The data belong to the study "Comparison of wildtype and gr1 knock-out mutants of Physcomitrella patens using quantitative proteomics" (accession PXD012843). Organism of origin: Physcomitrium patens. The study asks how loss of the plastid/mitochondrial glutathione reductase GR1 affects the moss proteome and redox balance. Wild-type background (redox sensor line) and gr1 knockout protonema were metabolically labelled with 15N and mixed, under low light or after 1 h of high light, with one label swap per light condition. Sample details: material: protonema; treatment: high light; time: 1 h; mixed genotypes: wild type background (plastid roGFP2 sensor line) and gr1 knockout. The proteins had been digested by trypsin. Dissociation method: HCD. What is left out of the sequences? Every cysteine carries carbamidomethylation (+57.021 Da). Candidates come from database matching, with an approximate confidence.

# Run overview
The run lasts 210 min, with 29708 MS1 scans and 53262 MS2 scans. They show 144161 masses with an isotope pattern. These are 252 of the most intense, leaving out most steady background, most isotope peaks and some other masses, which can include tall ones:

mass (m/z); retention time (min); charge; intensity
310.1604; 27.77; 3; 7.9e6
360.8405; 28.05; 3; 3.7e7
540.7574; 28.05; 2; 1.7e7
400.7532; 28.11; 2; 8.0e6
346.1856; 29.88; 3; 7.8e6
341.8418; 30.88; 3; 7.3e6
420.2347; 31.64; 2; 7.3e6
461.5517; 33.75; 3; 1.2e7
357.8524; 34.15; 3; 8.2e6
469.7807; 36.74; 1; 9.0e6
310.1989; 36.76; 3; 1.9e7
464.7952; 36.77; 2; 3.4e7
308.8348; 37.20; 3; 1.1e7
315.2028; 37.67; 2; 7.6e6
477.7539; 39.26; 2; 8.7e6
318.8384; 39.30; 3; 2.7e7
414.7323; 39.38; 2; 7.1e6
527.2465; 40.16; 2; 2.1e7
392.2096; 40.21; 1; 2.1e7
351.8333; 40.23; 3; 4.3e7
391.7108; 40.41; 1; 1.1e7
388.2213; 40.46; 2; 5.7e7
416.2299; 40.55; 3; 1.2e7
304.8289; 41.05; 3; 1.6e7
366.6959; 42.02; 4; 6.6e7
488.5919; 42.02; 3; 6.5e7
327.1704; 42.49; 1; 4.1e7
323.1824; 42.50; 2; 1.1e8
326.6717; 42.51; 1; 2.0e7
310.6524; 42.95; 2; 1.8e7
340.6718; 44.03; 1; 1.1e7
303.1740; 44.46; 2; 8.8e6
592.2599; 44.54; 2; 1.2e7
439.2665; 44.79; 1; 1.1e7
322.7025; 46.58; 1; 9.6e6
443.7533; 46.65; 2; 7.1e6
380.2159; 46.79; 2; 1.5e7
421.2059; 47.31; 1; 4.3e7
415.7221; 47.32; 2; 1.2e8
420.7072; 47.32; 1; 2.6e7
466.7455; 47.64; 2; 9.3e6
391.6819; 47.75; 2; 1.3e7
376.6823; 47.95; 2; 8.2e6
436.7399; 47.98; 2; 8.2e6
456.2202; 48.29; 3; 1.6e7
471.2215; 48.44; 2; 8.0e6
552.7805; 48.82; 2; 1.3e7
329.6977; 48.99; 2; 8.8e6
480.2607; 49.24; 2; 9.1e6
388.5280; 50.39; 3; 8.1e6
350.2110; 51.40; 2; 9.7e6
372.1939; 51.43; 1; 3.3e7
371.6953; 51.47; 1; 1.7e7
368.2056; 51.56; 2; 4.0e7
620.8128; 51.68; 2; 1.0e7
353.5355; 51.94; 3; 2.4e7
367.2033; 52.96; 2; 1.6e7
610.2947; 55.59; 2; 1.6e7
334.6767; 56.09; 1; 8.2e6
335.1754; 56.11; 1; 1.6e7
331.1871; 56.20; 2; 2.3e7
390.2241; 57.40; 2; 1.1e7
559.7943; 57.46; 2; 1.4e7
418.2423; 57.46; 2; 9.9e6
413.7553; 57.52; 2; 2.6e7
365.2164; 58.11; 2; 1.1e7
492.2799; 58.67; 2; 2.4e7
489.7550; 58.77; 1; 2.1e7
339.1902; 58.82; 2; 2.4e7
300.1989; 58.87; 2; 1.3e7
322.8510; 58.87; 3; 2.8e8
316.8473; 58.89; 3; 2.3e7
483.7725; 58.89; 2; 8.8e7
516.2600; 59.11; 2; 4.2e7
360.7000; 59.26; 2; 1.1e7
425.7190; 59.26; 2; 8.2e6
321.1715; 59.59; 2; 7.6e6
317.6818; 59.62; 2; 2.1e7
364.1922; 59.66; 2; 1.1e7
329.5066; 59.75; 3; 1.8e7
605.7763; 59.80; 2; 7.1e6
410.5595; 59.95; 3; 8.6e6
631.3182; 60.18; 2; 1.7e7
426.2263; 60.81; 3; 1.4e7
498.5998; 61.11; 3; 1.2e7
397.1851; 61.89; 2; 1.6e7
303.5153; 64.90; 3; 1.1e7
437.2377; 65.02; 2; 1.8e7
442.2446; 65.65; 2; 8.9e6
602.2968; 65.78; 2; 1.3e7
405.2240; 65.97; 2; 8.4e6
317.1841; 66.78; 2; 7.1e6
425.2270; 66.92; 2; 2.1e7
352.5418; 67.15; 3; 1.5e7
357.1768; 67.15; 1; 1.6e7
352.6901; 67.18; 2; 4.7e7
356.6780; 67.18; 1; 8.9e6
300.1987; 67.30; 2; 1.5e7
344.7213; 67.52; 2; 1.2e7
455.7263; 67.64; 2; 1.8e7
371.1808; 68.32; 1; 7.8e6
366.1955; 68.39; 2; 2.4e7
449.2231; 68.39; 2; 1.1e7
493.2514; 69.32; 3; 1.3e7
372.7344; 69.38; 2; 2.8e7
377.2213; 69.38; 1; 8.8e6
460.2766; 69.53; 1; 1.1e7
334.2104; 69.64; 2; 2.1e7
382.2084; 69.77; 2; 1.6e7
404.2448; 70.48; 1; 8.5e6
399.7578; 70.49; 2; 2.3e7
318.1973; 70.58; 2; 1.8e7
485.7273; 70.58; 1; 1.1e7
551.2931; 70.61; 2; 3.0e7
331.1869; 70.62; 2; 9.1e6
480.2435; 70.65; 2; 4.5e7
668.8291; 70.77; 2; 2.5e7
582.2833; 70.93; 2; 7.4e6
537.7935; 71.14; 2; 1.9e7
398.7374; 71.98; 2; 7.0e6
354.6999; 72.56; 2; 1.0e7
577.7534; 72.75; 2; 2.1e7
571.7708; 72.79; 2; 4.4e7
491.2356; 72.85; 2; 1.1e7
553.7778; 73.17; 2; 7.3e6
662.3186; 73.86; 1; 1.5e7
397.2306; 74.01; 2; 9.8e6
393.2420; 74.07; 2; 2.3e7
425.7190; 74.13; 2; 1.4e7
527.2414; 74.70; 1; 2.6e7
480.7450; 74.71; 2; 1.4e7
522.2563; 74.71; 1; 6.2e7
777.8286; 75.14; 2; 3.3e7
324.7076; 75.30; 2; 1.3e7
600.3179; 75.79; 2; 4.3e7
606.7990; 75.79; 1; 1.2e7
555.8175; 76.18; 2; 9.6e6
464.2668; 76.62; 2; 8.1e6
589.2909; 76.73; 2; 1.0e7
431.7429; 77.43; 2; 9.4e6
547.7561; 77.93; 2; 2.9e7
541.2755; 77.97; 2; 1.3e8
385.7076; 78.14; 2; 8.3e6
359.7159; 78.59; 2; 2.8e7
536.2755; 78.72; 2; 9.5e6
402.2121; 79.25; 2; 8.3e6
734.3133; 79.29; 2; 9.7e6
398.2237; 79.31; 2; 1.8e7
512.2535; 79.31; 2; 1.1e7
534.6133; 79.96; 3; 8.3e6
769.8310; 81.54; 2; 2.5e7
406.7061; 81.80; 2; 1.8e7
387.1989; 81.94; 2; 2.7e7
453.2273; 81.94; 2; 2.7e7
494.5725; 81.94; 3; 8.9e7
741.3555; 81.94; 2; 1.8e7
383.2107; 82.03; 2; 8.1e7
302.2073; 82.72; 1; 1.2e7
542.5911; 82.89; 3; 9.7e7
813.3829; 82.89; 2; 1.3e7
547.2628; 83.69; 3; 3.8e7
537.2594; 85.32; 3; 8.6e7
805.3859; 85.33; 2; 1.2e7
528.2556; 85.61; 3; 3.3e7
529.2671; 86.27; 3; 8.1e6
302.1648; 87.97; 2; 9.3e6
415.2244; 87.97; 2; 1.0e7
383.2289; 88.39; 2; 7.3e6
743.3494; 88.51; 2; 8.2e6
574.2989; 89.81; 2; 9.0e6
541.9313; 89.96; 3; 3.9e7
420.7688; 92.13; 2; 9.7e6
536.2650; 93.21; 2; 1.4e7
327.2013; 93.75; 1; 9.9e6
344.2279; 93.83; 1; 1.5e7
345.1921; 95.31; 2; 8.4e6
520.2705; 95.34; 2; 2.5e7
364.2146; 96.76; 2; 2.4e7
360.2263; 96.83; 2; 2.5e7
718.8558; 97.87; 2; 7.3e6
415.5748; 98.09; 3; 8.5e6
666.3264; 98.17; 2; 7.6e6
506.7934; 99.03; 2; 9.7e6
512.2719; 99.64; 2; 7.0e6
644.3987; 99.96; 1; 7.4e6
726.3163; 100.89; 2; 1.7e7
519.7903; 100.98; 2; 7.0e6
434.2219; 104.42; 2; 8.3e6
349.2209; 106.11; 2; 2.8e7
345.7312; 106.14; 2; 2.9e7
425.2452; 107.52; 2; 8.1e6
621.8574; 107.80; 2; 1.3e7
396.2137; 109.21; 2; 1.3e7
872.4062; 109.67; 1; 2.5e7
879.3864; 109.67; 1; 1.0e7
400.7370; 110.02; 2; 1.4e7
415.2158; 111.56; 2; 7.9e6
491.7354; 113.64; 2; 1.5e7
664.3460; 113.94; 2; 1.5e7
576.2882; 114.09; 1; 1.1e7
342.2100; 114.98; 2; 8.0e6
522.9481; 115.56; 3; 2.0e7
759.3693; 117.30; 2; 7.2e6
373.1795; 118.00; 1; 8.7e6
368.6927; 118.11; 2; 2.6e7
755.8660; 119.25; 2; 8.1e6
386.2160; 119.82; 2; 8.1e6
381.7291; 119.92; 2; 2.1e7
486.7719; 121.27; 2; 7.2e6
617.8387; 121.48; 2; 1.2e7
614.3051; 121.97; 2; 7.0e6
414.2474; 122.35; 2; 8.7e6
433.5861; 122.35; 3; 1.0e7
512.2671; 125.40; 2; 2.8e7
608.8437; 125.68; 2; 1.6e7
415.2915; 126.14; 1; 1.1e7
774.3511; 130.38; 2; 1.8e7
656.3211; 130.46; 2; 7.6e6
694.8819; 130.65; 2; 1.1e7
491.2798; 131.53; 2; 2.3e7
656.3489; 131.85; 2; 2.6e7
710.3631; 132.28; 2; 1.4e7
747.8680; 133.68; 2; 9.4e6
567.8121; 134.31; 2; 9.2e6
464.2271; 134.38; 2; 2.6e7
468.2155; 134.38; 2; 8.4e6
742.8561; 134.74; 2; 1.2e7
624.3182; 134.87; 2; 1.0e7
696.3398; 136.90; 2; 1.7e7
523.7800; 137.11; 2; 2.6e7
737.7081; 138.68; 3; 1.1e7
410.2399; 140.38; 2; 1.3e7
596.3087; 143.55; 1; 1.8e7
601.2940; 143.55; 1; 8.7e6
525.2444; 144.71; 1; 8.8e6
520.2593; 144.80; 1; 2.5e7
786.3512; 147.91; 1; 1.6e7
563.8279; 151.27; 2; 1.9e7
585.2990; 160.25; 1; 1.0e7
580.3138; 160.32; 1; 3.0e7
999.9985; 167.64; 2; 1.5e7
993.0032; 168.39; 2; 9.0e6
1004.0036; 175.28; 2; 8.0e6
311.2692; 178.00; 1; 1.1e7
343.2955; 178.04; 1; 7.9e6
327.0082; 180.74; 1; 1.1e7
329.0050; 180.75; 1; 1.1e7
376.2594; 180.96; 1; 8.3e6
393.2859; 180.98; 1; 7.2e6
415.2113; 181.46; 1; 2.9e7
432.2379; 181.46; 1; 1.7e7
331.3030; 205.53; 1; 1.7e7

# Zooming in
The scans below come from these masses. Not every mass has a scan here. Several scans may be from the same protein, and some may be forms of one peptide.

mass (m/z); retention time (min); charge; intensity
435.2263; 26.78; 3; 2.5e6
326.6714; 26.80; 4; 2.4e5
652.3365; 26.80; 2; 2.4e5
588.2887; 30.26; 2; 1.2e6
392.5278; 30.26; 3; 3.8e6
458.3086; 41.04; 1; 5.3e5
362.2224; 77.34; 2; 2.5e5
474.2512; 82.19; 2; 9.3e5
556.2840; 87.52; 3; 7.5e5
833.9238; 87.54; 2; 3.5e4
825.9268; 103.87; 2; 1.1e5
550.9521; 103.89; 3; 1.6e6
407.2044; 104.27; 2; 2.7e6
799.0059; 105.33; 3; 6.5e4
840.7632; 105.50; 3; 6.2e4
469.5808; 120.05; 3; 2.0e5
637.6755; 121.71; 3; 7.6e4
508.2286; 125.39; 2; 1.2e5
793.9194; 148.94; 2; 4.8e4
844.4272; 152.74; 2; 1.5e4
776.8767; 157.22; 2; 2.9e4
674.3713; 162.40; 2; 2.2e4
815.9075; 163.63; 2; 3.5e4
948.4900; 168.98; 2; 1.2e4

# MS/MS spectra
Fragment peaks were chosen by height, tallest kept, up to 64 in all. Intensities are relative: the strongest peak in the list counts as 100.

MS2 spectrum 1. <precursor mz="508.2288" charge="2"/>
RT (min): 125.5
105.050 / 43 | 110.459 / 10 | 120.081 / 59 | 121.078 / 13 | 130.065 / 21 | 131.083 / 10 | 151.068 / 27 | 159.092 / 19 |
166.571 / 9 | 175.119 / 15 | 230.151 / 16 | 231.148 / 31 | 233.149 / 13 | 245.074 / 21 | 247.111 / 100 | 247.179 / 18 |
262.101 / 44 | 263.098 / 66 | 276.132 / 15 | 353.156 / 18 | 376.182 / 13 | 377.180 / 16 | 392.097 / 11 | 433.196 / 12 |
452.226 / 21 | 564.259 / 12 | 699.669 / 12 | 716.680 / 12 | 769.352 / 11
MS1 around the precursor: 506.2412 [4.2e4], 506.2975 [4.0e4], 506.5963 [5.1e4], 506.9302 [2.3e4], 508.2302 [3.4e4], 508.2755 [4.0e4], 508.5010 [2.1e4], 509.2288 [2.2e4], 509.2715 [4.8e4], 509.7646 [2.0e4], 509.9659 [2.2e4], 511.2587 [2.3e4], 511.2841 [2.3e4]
Top hit: TNHVMWPM (95%)
Source protein: Alpha-mannosidase (LOC112277393, A0A2K1IEX5)
Labelled peaks: y2 +PM (247.111), y3 +W (433.196), b3 +TNH (353.156), b4 +V (452.226), b6 +MW (769.352), imm. W (159.092)

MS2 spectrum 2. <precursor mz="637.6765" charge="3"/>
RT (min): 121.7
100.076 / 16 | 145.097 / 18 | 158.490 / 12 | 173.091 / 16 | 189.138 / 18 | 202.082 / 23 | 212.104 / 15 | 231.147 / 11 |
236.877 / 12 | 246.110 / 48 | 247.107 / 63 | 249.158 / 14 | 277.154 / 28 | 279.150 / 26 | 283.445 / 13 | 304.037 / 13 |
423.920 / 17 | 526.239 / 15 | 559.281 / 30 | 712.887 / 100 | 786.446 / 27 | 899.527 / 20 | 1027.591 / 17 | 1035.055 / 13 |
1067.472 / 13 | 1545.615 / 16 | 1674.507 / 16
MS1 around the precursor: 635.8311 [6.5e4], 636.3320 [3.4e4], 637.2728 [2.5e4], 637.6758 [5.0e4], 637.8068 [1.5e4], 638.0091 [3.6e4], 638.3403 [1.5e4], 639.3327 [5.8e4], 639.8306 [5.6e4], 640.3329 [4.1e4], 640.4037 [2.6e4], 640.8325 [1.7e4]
Top hit: ATSNIPNWQIVKPETGR (90%)
Source protein: Plastid lipid-associated protein/fibrillin conserved domain-containing protein (LOC112284040, A0A2K1KH12)
Labelled peaks: y5 (559.281), y7 +VK (786.446), y8 +I (899.527), y9 +Q (1027.591), y12++ +PNW (712.887), b2 +AT (173.091), a2 (145.097), int PNWQ (526.239)

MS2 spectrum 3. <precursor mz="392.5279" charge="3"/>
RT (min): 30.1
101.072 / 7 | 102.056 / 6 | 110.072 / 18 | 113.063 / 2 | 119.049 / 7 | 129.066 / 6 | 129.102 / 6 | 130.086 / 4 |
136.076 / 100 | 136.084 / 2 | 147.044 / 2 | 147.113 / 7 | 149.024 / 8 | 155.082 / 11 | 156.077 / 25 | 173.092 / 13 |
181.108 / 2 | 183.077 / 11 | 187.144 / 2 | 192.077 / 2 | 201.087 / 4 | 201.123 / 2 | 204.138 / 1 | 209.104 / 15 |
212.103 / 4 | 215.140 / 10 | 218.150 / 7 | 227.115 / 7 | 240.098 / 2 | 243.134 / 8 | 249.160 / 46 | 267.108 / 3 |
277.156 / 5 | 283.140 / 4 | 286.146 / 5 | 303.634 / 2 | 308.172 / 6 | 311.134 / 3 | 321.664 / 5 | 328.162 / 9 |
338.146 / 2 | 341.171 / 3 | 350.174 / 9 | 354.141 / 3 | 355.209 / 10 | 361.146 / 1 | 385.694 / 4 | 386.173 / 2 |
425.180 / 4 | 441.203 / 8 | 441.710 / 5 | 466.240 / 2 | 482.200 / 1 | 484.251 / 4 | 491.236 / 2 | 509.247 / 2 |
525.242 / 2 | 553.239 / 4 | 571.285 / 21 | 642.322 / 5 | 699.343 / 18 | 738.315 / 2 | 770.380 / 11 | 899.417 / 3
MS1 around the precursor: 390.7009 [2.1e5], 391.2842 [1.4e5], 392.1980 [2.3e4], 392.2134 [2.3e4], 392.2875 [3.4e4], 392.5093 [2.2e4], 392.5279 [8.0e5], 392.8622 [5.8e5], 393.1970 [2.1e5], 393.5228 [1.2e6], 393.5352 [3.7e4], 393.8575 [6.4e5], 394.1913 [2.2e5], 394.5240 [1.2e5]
Top hit: YIEAGASEHAK (99%)
Source protein: H(+)-exporting diphosphatase (PHYPA_000091, A0A2K1L6L4)
Labelled peaks: y1 +K (147.113), y2 +A (218.150), y3 +H (355.209), y4 +E (484.251), y5 +S (571.285), y5++ (286.146), y6 +A (642.322), y6++ (321.664), y7 +G (699.343), y7++ (350.174), y8 +A (770.380), y8++ (385.694), y9 +E (899.417), b2 +YI (277.156), y1-H2O (129.102), y1-NH3 (130.086), y2-NH3 (201.123), y4-H2O (466.240), y7-H2O++ (341.171), a2 (249.160), int AG-CO (101.072), int AG (129.066), int EA-CO (173.092), int HA-CO (181.108), int EA-H2O (183.077), int EA (201.087), int HA (209.104), int IE-CO (215.140), int IE (243.134), int EH (267.108), int EHA (338.146), int SEH (354.141), int ASEH (425.180), imm. E (102.056), imm. H (110.072), imm. Y (136.076)

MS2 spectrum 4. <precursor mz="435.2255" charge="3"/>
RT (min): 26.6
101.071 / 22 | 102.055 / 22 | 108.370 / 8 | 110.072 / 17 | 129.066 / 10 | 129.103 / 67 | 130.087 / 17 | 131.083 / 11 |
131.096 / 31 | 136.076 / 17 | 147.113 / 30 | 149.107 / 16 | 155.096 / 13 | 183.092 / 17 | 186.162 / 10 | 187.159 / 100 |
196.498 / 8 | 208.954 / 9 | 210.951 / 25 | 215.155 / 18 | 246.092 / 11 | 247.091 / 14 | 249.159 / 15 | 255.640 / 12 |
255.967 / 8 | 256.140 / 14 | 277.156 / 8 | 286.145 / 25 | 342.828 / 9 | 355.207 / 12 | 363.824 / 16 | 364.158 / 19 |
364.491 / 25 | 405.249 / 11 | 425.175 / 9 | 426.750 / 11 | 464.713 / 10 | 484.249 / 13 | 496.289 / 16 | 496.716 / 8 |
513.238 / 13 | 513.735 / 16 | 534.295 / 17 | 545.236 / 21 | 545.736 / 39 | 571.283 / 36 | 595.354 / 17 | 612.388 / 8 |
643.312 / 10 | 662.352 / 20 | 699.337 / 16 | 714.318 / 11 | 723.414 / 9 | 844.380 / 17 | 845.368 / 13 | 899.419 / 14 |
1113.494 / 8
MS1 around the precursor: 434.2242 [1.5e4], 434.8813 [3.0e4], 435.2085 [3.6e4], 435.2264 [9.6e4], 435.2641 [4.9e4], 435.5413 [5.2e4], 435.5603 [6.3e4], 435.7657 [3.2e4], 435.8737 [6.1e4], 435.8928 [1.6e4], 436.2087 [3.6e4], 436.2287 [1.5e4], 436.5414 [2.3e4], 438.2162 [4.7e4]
Relative to scan 3, the neutral mass is about 128.09 Da heavier. The peaks in common include that scan's y1, y3, y4, y5, y5++, y7 and y9. Moved by the same mass: scan 3's b2 to 405.249 (b3 here).
Top hit: KYIEAGASEHAK (99%)
Source protein: H(+)-exporting diphosphatase (PHYPA_000091, A0A2K1L6L4)
Labelled peaks: y1 +K (147.113), y3 +HA (355.207), y4 +E (484.249), y5 +S (571.283), y5++ (286.145), y7 +GA (699.337), y9 +EA (899.419), b3 +KYI (405.249), b4 +E (534.295), b6 +AG (662.352), y1-H2O (129.103), y1-NH3 (130.087), int ASEH (425.175), imm. E (102.055), imm. H (110.072), imm. Y (136.076)

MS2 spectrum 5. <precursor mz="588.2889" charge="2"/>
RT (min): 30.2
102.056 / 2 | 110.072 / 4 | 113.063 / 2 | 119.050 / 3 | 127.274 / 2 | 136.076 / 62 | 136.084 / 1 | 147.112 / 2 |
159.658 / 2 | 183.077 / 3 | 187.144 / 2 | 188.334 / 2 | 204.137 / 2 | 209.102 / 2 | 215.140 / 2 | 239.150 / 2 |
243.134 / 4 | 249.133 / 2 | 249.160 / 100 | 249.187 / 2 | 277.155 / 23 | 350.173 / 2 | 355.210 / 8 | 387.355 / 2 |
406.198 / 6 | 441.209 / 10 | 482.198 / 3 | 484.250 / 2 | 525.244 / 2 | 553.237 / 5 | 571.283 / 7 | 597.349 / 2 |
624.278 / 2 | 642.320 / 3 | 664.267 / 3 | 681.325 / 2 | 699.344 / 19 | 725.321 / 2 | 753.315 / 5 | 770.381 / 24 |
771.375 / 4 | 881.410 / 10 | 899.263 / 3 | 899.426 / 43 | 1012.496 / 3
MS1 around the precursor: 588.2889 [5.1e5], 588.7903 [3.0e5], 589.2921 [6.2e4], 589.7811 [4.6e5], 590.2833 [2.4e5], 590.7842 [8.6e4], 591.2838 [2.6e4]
The same neutral mass as scan 3, in a different charge state and at about the same time. The peaks in common include that scan's y3, y4, y5, y6, y7, y7++, y8 and y9.
Top hit: YIEAGASEHAK (99%)
Source protein: H(+)-exporting diphosphatase (PHYPA_000091, A0A2K1L6L4)
Labelled peaks: y1 +K (147.112), y3 +HA (355.210), y4 +E (484.250), y5 +S (571.283), y6 +A (642.320), y7 +G (699.344), y7++ (350.173), y8 +A (770.381), y9 +E (899.426), y10 +I (1012.496), b2 +YI (277.155), b3 +E (406.198), y7-H2O (681.325), y9-H2O (881.410), y9-H2O++ (441.209), a2 (249.160), int HA (209.102), int IE-CO (215.140), int IE (243.134), imm. E (102.056), imm. H (110.072), imm. Y (136.076)

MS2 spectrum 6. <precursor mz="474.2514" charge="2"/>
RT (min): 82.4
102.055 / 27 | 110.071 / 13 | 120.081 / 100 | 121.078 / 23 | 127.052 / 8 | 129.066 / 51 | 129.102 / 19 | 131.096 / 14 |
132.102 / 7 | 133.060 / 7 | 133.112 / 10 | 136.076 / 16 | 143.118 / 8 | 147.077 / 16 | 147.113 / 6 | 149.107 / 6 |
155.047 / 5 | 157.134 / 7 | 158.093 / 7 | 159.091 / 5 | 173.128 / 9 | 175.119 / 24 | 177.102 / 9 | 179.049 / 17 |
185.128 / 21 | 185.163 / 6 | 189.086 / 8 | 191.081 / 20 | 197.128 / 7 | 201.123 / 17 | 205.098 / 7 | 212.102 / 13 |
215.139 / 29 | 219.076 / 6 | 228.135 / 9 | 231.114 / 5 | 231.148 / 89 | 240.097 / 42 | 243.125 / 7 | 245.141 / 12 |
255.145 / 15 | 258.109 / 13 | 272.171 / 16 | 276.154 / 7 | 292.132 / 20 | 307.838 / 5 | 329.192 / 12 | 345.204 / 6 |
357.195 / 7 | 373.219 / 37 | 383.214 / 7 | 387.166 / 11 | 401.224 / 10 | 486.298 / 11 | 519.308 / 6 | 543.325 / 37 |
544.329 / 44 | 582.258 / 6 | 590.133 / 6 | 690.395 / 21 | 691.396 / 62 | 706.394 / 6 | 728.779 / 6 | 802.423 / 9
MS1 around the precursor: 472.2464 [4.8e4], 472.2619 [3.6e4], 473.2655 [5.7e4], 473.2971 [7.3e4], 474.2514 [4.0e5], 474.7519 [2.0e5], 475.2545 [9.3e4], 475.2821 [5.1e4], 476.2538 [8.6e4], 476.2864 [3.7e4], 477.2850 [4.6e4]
Top hit: EQFGITPR (99%)
Source protein: Alpha-mannosidase (LOC112277393, A0A2K1IEX5)
Labelled peaks: y1 +R (175.119), y2 +P (272.171), y3 +T (373.219), y4 +I (486.298), y5 +G (543.325), y6 +F (690.395), b2 +EQ (258.109), y1-NH3 (158.093), y2-NH3 (255.145), b2-H2O (240.097), b3-H2O (387.166), a1 (102.055), imm. F (120.081)

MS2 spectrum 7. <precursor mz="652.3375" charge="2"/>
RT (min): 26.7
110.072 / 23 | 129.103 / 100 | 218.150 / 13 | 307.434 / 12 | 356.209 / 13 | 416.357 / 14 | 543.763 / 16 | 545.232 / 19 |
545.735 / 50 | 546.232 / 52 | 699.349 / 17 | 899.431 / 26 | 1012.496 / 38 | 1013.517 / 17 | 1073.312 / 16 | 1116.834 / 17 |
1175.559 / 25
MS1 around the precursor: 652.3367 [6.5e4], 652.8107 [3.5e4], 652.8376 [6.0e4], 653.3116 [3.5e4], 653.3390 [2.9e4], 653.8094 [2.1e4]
Against scan 5, the neutral mass is about 128.10 Da heavier. Recurring here: that scan's y7, y9 and y10.
Top hit: KYIEAGASEHAK (90%)
Source protein: H(+)-exporting diphosphatase (PHYPA_000091, A0A2K1L6L4)
Labelled peaks: y2 +AK (218.150), y7 (699.349), y9 +EA (899.431), y10 +I (1012.496), y11 +Y (1175.559), b10++ (543.763), y1-H2O (129.103), imm. H (110.072)

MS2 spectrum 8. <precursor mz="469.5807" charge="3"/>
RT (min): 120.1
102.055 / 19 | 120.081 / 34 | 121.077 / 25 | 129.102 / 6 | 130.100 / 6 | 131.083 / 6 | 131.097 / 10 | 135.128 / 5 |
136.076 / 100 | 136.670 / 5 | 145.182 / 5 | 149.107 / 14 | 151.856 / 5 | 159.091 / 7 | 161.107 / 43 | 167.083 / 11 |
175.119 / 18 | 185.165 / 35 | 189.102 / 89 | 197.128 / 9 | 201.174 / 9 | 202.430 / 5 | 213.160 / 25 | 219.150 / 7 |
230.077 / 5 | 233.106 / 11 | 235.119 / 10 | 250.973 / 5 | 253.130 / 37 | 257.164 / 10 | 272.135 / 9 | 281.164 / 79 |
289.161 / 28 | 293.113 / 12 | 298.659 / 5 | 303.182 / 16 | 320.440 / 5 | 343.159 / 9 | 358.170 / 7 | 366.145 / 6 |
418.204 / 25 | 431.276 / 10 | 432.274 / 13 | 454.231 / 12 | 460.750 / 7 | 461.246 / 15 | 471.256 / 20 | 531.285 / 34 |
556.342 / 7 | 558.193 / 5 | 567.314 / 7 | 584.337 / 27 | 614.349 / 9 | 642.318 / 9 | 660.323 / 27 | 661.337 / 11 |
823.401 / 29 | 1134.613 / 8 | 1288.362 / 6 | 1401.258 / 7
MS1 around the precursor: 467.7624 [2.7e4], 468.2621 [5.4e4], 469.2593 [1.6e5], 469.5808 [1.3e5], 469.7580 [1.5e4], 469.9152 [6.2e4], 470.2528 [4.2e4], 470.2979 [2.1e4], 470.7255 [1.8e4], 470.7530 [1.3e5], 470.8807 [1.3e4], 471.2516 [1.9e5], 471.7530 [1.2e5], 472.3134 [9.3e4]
Top hit: KDNLLYELENR (99%)
Source protein: Protein TIC 214 (TIC214, Q6YXP5)
Labelled peaks: y1 +R (175.119), y2 +N (289.161), y3 +E (418.204), y4 +L (531.285), y5 +E (660.323), y6 +Y (823.401), b3 +KDN (358.170), b4 +L (471.256), b5 +L (584.337), y2-NH3 (272.135), y5-H2O (642.318), b4-NH3 (454.231), b5-NH3 (567.314), a5 (556.342), int DNL (343.159), imm. E (102.055), imm. Y (136.076)

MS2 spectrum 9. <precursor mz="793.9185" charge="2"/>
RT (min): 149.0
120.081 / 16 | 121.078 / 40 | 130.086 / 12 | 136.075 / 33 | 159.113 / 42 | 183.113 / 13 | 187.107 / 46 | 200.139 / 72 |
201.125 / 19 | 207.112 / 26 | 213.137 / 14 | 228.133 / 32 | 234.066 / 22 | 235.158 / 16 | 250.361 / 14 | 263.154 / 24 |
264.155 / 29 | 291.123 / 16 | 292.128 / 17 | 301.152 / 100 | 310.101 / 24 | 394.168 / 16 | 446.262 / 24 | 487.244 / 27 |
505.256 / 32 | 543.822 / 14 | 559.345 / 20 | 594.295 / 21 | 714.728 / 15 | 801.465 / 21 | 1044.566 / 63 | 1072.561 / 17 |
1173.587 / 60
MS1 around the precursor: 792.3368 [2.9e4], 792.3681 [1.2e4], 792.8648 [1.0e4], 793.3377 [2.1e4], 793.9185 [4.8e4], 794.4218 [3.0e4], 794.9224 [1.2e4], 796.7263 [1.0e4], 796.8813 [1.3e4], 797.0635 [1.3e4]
Top hit: SVNIEGADLELGELK (99%)
Source protein: Plastid lipid-associated protein/fibrillin conserved domain-containing protein (LOC112284040, A0A2K1KH12)
Labelled peaks: y4 (446.262), y5 +L (559.345), y7 +LE (801.465), y10 +GAD (1044.566), y11 +E (1173.587), b2 +SV (187.107), b3 +N (301.152), y1-NH3 (130.086), a2 (159.113), int NI-CO (200.139), int NI (228.133)

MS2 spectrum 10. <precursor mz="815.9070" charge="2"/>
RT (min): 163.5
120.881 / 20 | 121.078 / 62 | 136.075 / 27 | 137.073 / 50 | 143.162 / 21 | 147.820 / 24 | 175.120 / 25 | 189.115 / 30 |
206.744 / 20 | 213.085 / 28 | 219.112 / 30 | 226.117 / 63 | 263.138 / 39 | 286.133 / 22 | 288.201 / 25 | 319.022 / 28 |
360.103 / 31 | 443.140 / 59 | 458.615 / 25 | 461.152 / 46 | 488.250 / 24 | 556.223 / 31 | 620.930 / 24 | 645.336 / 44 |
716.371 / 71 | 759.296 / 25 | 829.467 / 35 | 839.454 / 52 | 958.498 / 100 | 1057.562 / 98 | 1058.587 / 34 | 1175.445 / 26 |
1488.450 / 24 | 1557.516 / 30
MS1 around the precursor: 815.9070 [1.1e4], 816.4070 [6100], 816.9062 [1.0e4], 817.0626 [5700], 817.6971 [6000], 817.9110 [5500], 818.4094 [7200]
Top hit: DDETIVEIAPMEIR (99%)
Source protein: Alpha-mannosidase (LOC112277393, A0A2K1IEX5)
Labelled peaks: y1 +R (175.120), y2 +I (288.201), y5 +PME (645.336), y6 +A (716.371), y7 +I (829.467), y8 +E (958.498), y9 +V (1057.562), b3 +DDE (360.103), b4 +T (461.152), b4-H2O (443.140), b5-H2O (556.223)

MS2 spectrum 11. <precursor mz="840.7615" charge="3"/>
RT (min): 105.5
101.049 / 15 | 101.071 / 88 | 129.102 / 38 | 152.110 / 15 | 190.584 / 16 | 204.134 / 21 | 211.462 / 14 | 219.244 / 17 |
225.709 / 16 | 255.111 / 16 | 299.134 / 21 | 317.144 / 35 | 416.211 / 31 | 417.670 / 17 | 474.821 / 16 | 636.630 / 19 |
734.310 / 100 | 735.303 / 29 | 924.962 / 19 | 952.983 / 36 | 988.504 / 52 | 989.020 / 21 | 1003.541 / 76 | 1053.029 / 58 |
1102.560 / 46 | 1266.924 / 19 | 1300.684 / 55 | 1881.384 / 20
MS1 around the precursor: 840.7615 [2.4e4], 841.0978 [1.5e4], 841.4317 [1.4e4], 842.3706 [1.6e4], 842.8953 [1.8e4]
Top hit: TSQVEAGSSASSKPTVPDTEISITK (90%)
Source protein: Thylakoid membrane protein slr0575 (LOC112281740, A0A2K1KM28)
Labelled peaks: y12 (1300.684), y19++ (952.983), y20++ +A (988.504), y21++ +E (1053.029), y22++ +V (1102.560), b3 +TSQ (317.144), b4 +V (416.211), y1-H2O (129.102), b3-H2O (299.134), imm. Q (101.071)

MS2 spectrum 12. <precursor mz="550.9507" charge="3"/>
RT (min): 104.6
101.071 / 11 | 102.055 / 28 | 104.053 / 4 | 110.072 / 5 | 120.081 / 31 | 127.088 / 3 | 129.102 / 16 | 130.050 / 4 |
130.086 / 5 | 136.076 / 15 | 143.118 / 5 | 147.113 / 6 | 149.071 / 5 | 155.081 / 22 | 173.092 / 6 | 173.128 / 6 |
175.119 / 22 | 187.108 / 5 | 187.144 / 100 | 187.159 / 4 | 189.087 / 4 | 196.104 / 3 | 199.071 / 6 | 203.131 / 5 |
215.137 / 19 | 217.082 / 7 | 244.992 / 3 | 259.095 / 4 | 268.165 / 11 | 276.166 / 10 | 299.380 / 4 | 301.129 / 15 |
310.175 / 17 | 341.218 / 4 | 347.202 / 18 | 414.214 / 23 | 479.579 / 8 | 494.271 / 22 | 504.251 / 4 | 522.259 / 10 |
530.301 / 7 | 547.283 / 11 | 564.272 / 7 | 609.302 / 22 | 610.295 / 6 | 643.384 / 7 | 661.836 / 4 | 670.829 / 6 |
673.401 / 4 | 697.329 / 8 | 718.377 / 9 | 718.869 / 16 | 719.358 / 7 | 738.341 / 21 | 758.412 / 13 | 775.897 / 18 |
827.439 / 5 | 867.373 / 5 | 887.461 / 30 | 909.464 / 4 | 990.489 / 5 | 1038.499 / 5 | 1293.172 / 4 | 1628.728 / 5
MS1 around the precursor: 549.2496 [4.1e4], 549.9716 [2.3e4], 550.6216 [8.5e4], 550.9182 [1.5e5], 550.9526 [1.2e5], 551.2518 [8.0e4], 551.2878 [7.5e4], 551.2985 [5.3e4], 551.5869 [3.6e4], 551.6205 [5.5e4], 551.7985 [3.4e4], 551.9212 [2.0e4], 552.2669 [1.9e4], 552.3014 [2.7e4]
Top hit: TIPGLMEGTTKPDYK (90%)
Source protein: H(+)-exporting diphosphatase (PHYPA_000091, A0A2K1L6L4)
Labelled peaks: y1 +K (147.113), y2 +Y (310.175), y4 +PD (522.259), y8 (909.464), y9 +E (1038.499), y13++ (718.869), b2 +TI (215.137), y1-H2O (129.102), y1-NH3 (130.086), y4-H2O (504.251), a2 (187.144), int IPG (268.165), imm. E (102.055), imm. M (104.053), imm. Y (136.076)
Looks chimeric with: YHLPGESEEDFATR (3+, m/z 550.92): y1 (175.119), y2 (276.166), b2 (301.129), y3 (347.202), b3 (414.214), y4 (494.271), b6 (697.329), y6 (738.341)

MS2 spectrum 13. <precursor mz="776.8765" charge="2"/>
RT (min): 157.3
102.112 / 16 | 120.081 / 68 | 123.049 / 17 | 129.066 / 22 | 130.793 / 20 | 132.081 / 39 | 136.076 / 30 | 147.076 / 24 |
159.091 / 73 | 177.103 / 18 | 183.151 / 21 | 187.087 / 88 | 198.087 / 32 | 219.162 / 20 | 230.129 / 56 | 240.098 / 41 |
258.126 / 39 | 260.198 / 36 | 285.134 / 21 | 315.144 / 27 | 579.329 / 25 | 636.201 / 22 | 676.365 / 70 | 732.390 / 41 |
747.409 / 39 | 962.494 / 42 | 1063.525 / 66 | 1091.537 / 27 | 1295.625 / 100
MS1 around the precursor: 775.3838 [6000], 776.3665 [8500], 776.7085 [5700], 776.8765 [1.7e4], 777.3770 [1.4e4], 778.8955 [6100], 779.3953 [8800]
Top hit: AWGFETNAPFGDIK (99%)
Source protein: Protein TIC 214 (TIC214, Q6YXP5)
Labelled peaks: y2 +IK (260.198), y6 (676.365), y7 +A (747.409), y9 +TN (962.494), y10 +E (1091.537), y12 +GF (1295.625), b2 +AW (258.126), b3 +G (315.144), a2 (230.129), imm. F (120.081), imm. W (159.091)

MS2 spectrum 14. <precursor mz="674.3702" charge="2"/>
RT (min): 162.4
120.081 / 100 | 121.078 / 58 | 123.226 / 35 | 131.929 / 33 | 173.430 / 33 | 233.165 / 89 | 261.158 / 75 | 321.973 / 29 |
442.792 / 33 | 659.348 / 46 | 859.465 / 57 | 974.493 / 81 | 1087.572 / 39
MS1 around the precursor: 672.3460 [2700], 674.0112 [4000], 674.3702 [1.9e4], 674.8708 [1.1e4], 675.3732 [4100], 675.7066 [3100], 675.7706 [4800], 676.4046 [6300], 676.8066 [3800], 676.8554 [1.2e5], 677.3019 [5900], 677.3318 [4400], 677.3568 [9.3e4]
Top hit: LFIDSLLEQNR (90%)
Source protein: Protein TIC 214 (TIC214, Q6YXP5)
Labelled peaks: y5 (659.348), y7 +SL (859.465), y8 +D (974.493), y9 +I (1087.572), b2 +LF (261.158), a2 (233.165), imm. F (120.081)

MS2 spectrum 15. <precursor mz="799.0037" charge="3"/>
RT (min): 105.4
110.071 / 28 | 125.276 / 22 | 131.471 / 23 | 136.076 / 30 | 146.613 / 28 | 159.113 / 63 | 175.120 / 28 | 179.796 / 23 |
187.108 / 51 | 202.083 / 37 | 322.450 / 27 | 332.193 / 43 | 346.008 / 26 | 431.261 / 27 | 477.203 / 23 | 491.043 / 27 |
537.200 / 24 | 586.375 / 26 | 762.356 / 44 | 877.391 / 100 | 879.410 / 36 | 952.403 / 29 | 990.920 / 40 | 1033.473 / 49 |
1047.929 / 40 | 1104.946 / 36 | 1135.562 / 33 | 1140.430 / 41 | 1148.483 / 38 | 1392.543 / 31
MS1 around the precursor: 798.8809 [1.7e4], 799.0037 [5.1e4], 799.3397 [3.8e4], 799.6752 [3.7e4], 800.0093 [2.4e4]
Top hit: VSNN(deam)GYMHVDEDGVDDSEVNAK (50%)
Source protein: a variant or close relative of H(+)-exporting diphosphatase (PHYPA_000091, A0A2K1L6L4), if the peptide is right
Labelled peaks: y3 +NAK (332.193), y4 +V (431.261), y7 +DSE (762.356), y8 +D (877.391), y10 +GV (1033.473), y19++ (1047.929), y20++ +N (1104.946), y21++ +S (1148.483), b2 +VS (187.108), a2 (159.113), int SN (202.083), imm. H (110.071), imm. Y (136.076)

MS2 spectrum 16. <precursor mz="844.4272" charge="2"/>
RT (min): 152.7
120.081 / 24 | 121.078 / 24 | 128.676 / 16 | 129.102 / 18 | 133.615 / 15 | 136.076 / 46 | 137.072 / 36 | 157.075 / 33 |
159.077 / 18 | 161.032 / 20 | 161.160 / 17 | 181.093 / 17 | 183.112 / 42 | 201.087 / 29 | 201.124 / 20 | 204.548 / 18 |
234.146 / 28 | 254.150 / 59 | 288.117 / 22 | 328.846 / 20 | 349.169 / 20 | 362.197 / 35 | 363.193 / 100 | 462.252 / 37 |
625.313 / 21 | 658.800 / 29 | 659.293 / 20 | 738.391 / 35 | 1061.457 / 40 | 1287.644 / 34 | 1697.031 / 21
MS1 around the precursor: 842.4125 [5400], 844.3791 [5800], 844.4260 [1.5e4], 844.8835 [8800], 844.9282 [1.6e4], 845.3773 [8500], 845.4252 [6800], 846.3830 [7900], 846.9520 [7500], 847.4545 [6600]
Top hit: ISAEGYTDILYIDSK (99%)
Source protein: Plastid lipid-associated protein/fibrillin conserved domain-containing protein (LOC112284040, A0A2K1KH12)
Labelled peaks: y2 +SK (234.146), y3 +D (349.169), y4 +I (462.252), y5 +Y (625.313), y6 +L (738.391), y11 (1287.644), b2 +IS (201.124), y1-H2O (129.102), b2-H2O (183.112), b3-H2O (254.150), int SAE (288.117), imm. Y (136.076)

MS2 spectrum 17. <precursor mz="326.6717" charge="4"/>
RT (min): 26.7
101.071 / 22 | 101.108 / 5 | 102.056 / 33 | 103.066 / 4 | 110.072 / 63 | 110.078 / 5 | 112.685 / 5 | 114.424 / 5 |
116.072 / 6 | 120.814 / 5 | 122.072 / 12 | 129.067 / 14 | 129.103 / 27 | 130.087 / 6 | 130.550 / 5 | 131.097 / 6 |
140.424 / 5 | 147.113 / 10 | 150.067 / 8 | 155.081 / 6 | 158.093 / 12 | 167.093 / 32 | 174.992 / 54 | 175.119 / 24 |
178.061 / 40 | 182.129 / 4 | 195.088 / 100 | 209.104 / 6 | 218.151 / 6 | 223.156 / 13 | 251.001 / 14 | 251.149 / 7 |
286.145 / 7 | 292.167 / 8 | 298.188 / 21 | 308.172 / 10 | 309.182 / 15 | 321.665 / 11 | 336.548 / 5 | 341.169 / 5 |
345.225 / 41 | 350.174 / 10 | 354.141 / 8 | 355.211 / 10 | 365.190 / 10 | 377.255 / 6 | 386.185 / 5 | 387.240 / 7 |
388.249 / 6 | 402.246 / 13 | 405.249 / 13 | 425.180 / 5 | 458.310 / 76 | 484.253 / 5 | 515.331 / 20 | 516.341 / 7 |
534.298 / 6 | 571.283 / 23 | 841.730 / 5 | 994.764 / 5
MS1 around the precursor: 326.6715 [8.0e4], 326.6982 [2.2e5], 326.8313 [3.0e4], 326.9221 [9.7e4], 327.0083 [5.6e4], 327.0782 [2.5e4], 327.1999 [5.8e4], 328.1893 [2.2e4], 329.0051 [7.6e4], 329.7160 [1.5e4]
Same neutral mass as scan 4, in a different charge state and at about the same time. Recurring here: that scan's b3, b4, y1, y3, y4, y5 and y5++.
Top hit: KYIEAGASEHAK (99%)
Source protein: H(+)-exporting diphosphatase (PHYPA_000091, A0A2K1L6L4)
Labelled peaks: y1 +K (147.113), y2 +A (218.151), y3 +H (355.211), y4 +E (484.253), y5 +S (571.283), y5++ (286.145), y6++ +A (321.665), y7++ +G (350.174), b2 +KY (292.167), b3 +I (405.249), b4 +E (534.298), y1-H2O (129.103), y1-NH3 (130.087), y7-H2O++ (341.169), b3-H2O (387.240), a1 (101.108), a3 (377.255), int SEH (354.141), int ASEH (425.180), imm. E (102.056), imm. H (110.072)

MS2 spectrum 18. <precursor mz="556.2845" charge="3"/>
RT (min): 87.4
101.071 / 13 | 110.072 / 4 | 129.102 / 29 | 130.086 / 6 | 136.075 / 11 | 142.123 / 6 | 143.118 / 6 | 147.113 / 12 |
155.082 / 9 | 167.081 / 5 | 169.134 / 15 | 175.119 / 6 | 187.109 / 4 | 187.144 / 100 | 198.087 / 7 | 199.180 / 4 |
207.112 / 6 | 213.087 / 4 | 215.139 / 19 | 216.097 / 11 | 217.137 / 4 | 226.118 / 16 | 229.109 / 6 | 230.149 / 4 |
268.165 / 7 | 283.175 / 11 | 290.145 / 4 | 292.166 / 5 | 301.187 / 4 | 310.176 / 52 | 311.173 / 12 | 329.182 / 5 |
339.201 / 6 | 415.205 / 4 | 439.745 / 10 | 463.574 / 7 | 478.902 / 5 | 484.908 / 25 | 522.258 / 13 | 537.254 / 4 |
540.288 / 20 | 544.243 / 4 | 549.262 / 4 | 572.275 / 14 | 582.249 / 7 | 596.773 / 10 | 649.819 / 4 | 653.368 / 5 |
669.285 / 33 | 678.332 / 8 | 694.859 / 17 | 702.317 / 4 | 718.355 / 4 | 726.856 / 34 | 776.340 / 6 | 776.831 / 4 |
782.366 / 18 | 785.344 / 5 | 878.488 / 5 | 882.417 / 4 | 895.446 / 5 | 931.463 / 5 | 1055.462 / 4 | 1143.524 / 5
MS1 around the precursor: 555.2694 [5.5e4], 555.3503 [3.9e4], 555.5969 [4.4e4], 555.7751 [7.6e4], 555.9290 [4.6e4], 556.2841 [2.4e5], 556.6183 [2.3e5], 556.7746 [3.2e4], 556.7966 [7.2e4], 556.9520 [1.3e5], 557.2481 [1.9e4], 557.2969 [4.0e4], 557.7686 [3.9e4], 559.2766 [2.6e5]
Against scan 12, the neutral mass is about 16.00 Da heavier. The peaks in common include scan 12's b2, y1, y2 and y4. Shifted by that mass, divided by the ion's charge: that scan's y13++ to 726.856.
Top hit: TIPGLM(ox)EGTTKPDYK (90%)
Source protein: H(+)-exporting diphosphatase (PHYPA_000091, A0A2K1L6L4)
Labelled peaks: y1 +K (147.113), y2 +Y (310.176), y4 +PD (522.258), y11++ (649.819), y12++ +G (678.332), y13++ +P (726.856), y13+++ (484.908), b2 +TI (215.139), y1-H2O (129.102), y1-NH3 (130.086), y2-H2O (292.166), y13-CH4SO++ (694.859), a2 (187.144), int IPG (268.165), int PGLM(ox)E (544.243), imm. Y (136.075)

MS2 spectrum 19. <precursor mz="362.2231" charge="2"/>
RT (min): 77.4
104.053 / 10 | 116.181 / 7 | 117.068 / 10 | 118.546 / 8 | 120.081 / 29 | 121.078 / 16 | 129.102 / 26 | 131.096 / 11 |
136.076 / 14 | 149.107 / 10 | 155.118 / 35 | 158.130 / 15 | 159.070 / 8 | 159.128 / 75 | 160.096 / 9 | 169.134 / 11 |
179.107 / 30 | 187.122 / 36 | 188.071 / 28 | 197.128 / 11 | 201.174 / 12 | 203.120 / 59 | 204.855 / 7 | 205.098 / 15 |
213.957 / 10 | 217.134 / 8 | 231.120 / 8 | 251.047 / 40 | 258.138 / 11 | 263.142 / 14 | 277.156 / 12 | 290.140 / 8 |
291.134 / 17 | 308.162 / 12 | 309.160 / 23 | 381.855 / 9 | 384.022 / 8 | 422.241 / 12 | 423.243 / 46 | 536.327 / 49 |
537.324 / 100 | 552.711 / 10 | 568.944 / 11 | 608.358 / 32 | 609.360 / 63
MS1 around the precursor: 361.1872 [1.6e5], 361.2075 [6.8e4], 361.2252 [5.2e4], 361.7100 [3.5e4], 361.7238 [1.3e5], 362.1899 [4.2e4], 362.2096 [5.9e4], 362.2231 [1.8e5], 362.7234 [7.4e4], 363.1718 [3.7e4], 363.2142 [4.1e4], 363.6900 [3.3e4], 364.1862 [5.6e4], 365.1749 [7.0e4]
Top hit: not identified

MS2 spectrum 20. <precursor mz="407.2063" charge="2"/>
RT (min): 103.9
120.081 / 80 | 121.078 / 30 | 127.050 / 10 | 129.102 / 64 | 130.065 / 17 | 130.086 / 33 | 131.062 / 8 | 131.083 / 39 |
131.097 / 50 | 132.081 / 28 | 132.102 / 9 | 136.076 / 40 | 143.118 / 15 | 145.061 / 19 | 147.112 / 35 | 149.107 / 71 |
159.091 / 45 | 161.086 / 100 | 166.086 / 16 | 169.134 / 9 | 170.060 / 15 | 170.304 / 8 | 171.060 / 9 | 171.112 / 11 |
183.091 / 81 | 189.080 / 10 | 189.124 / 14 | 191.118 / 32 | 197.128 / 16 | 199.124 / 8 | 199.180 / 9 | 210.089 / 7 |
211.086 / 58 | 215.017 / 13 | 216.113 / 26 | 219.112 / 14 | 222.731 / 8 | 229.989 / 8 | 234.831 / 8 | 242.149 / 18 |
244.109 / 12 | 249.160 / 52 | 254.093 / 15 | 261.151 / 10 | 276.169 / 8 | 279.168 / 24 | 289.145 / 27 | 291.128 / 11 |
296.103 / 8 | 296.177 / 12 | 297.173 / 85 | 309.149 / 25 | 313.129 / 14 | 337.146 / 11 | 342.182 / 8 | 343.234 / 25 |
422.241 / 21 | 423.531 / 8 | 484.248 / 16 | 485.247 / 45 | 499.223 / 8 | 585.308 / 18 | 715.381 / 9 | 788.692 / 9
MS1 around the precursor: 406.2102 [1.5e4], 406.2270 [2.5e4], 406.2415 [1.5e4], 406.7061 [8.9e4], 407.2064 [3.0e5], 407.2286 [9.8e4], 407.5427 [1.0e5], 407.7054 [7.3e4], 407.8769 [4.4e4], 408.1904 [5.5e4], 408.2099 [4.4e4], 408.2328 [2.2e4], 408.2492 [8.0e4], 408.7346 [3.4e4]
Top hit: no confident match

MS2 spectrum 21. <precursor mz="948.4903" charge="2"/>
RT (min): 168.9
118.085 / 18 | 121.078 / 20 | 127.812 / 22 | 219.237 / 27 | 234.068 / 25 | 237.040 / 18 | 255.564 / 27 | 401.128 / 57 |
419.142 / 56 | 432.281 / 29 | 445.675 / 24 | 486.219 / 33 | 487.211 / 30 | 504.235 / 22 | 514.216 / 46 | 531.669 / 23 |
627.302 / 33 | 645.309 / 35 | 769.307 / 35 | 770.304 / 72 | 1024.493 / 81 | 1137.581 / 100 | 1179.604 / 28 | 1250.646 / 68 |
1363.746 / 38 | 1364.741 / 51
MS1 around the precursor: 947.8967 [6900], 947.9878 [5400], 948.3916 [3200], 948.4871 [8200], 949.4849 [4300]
Top hit: ESSDIIILDDNFTSVVK as its M+1 isotope (90%)
Source protein: Calcium-transporting ATPase (pca1, Q70TF0)
Labelled peaks: y4 (432.281), y9 (1024.493), y10 +L (1137.581), y12 +II (1363.746), b4 (419.142), b6 +II (645.309), y9-NH3++ (504.235), b4-H2O (401.128), b5-H2O (514.216), b6-H2O (627.302), y12 isotope (1364.741)

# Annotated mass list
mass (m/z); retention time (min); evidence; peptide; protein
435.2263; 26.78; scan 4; KYIEAGASEHAK; H(+)-exporting diphosphatase (A0A2K1L6L4)
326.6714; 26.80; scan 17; KYIEAGASEHAK; H(+)-exporting diphosphatase (A0A2K1L6L4)
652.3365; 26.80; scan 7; KYIEAGASEHAK; H(+)-exporting diphosphatase (A0A2K1L6L4)
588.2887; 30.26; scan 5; YIEAGASEHAK; H(+)-exporting diphosphatase (A0A2K1L6L4)
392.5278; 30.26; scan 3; YIEAGASEHAK; H(+)-exporting diphosphatase (A0A2K1L6L4)
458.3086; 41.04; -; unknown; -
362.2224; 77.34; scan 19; unknown; -
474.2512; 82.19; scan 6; EQFGITPR; Alpha-mannosidase (A0A2K1IEX5)
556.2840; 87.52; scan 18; TIPGLM(ox)EGTTKPDYK; H(+)-exporting diphosphatase (A0A2K1L6L4)
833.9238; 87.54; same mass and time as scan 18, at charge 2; TIPGLM(ox)EGTTKPDYK; H(+)-exporting diphosphatase (A0A2K1L6L4)
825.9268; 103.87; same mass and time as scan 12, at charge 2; TIPGLMEGTTKPDYK; H(+)-exporting diphosphatase (A0A2K1L6L4)
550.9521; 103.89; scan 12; TIPGLMEGTTKPDYK; H(+)-exporting diphosphatase (A0A2K1L6L4)
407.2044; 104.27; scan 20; unknown; -
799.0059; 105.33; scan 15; VSNN(deam)GYMHVDEDGVDDSEVNAK (uncertain); a variant or close relative of H(+)-exporting diphosphatase (A0A2K1L6L4), if the peptide is right
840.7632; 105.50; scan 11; TSQVEAGSSASSKPTVPDTEISITK; Thylakoid membrane protein slr0575 (A0A2K1KM28)
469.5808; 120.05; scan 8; KDNLLYELENR; TIC214
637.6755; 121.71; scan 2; ATSNIPNWQIVKPETGR; Plastid lipid-associated protein/fibrillin conserved domain-containing protein (A0A2K1KH12)
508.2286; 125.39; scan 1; TNHVMWPM; Alpha-mannosidase (A0A2K1IEX5)
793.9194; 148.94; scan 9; SVNIEGADLELGELK; Plastid lipid-associated protein/fibrillin conserved domain-containing protein (A0A2K1KH12)
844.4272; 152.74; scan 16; ISAEGYTDILYIDSK; Plastid lipid-associated protein/fibrillin conserved domain-containing protein (A0A2K1KH12)
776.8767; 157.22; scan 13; AWGFETNAPFGDIK; TIC214
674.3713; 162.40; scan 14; LFIDSLLEQNR; TIC214
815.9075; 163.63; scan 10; DDETIVEIAPMEIR; Alpha-mannosidase (A0A2K1IEX5)
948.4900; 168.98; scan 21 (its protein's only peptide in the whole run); ESSDIIILDDNFTSVVK as its M+1 isotope; pca1 (rests on one peptide)

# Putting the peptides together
- Scans 1, 6 and 10: 3 peptides of Alpha-mannosidase (LOC112277393, A0A2K1IEX5). These scans cover residues 164-171, 290-297 and 1022-1035 of its 1047 residues.
- Scans 2, 9 and 16: 3 peptides of Plastid lipid-associated protein/fibrillin conserved domain-containing protein (LOC112284040, A0A2K1KH12). These scans cover residues 310-326, 354-368 and 373-387 of its 408 residues.
- Scans 3, 4, 5, 7, 12, 17 and 18: 3 peptides of H(+)-exporting diphosphatase (PHYPA_000091, A0A2K1L6L4). These scans cover residues 564-578 and 645-656 of its 715 residues. Scan 15 may belong here too.
- Scans 8, 13 and 14: 3 peptides of Protein TIC 214 (TIC214, Q6YXP5). These scans cover residues 343-353, 868-881 and 1260-1270 of its 1603 residues.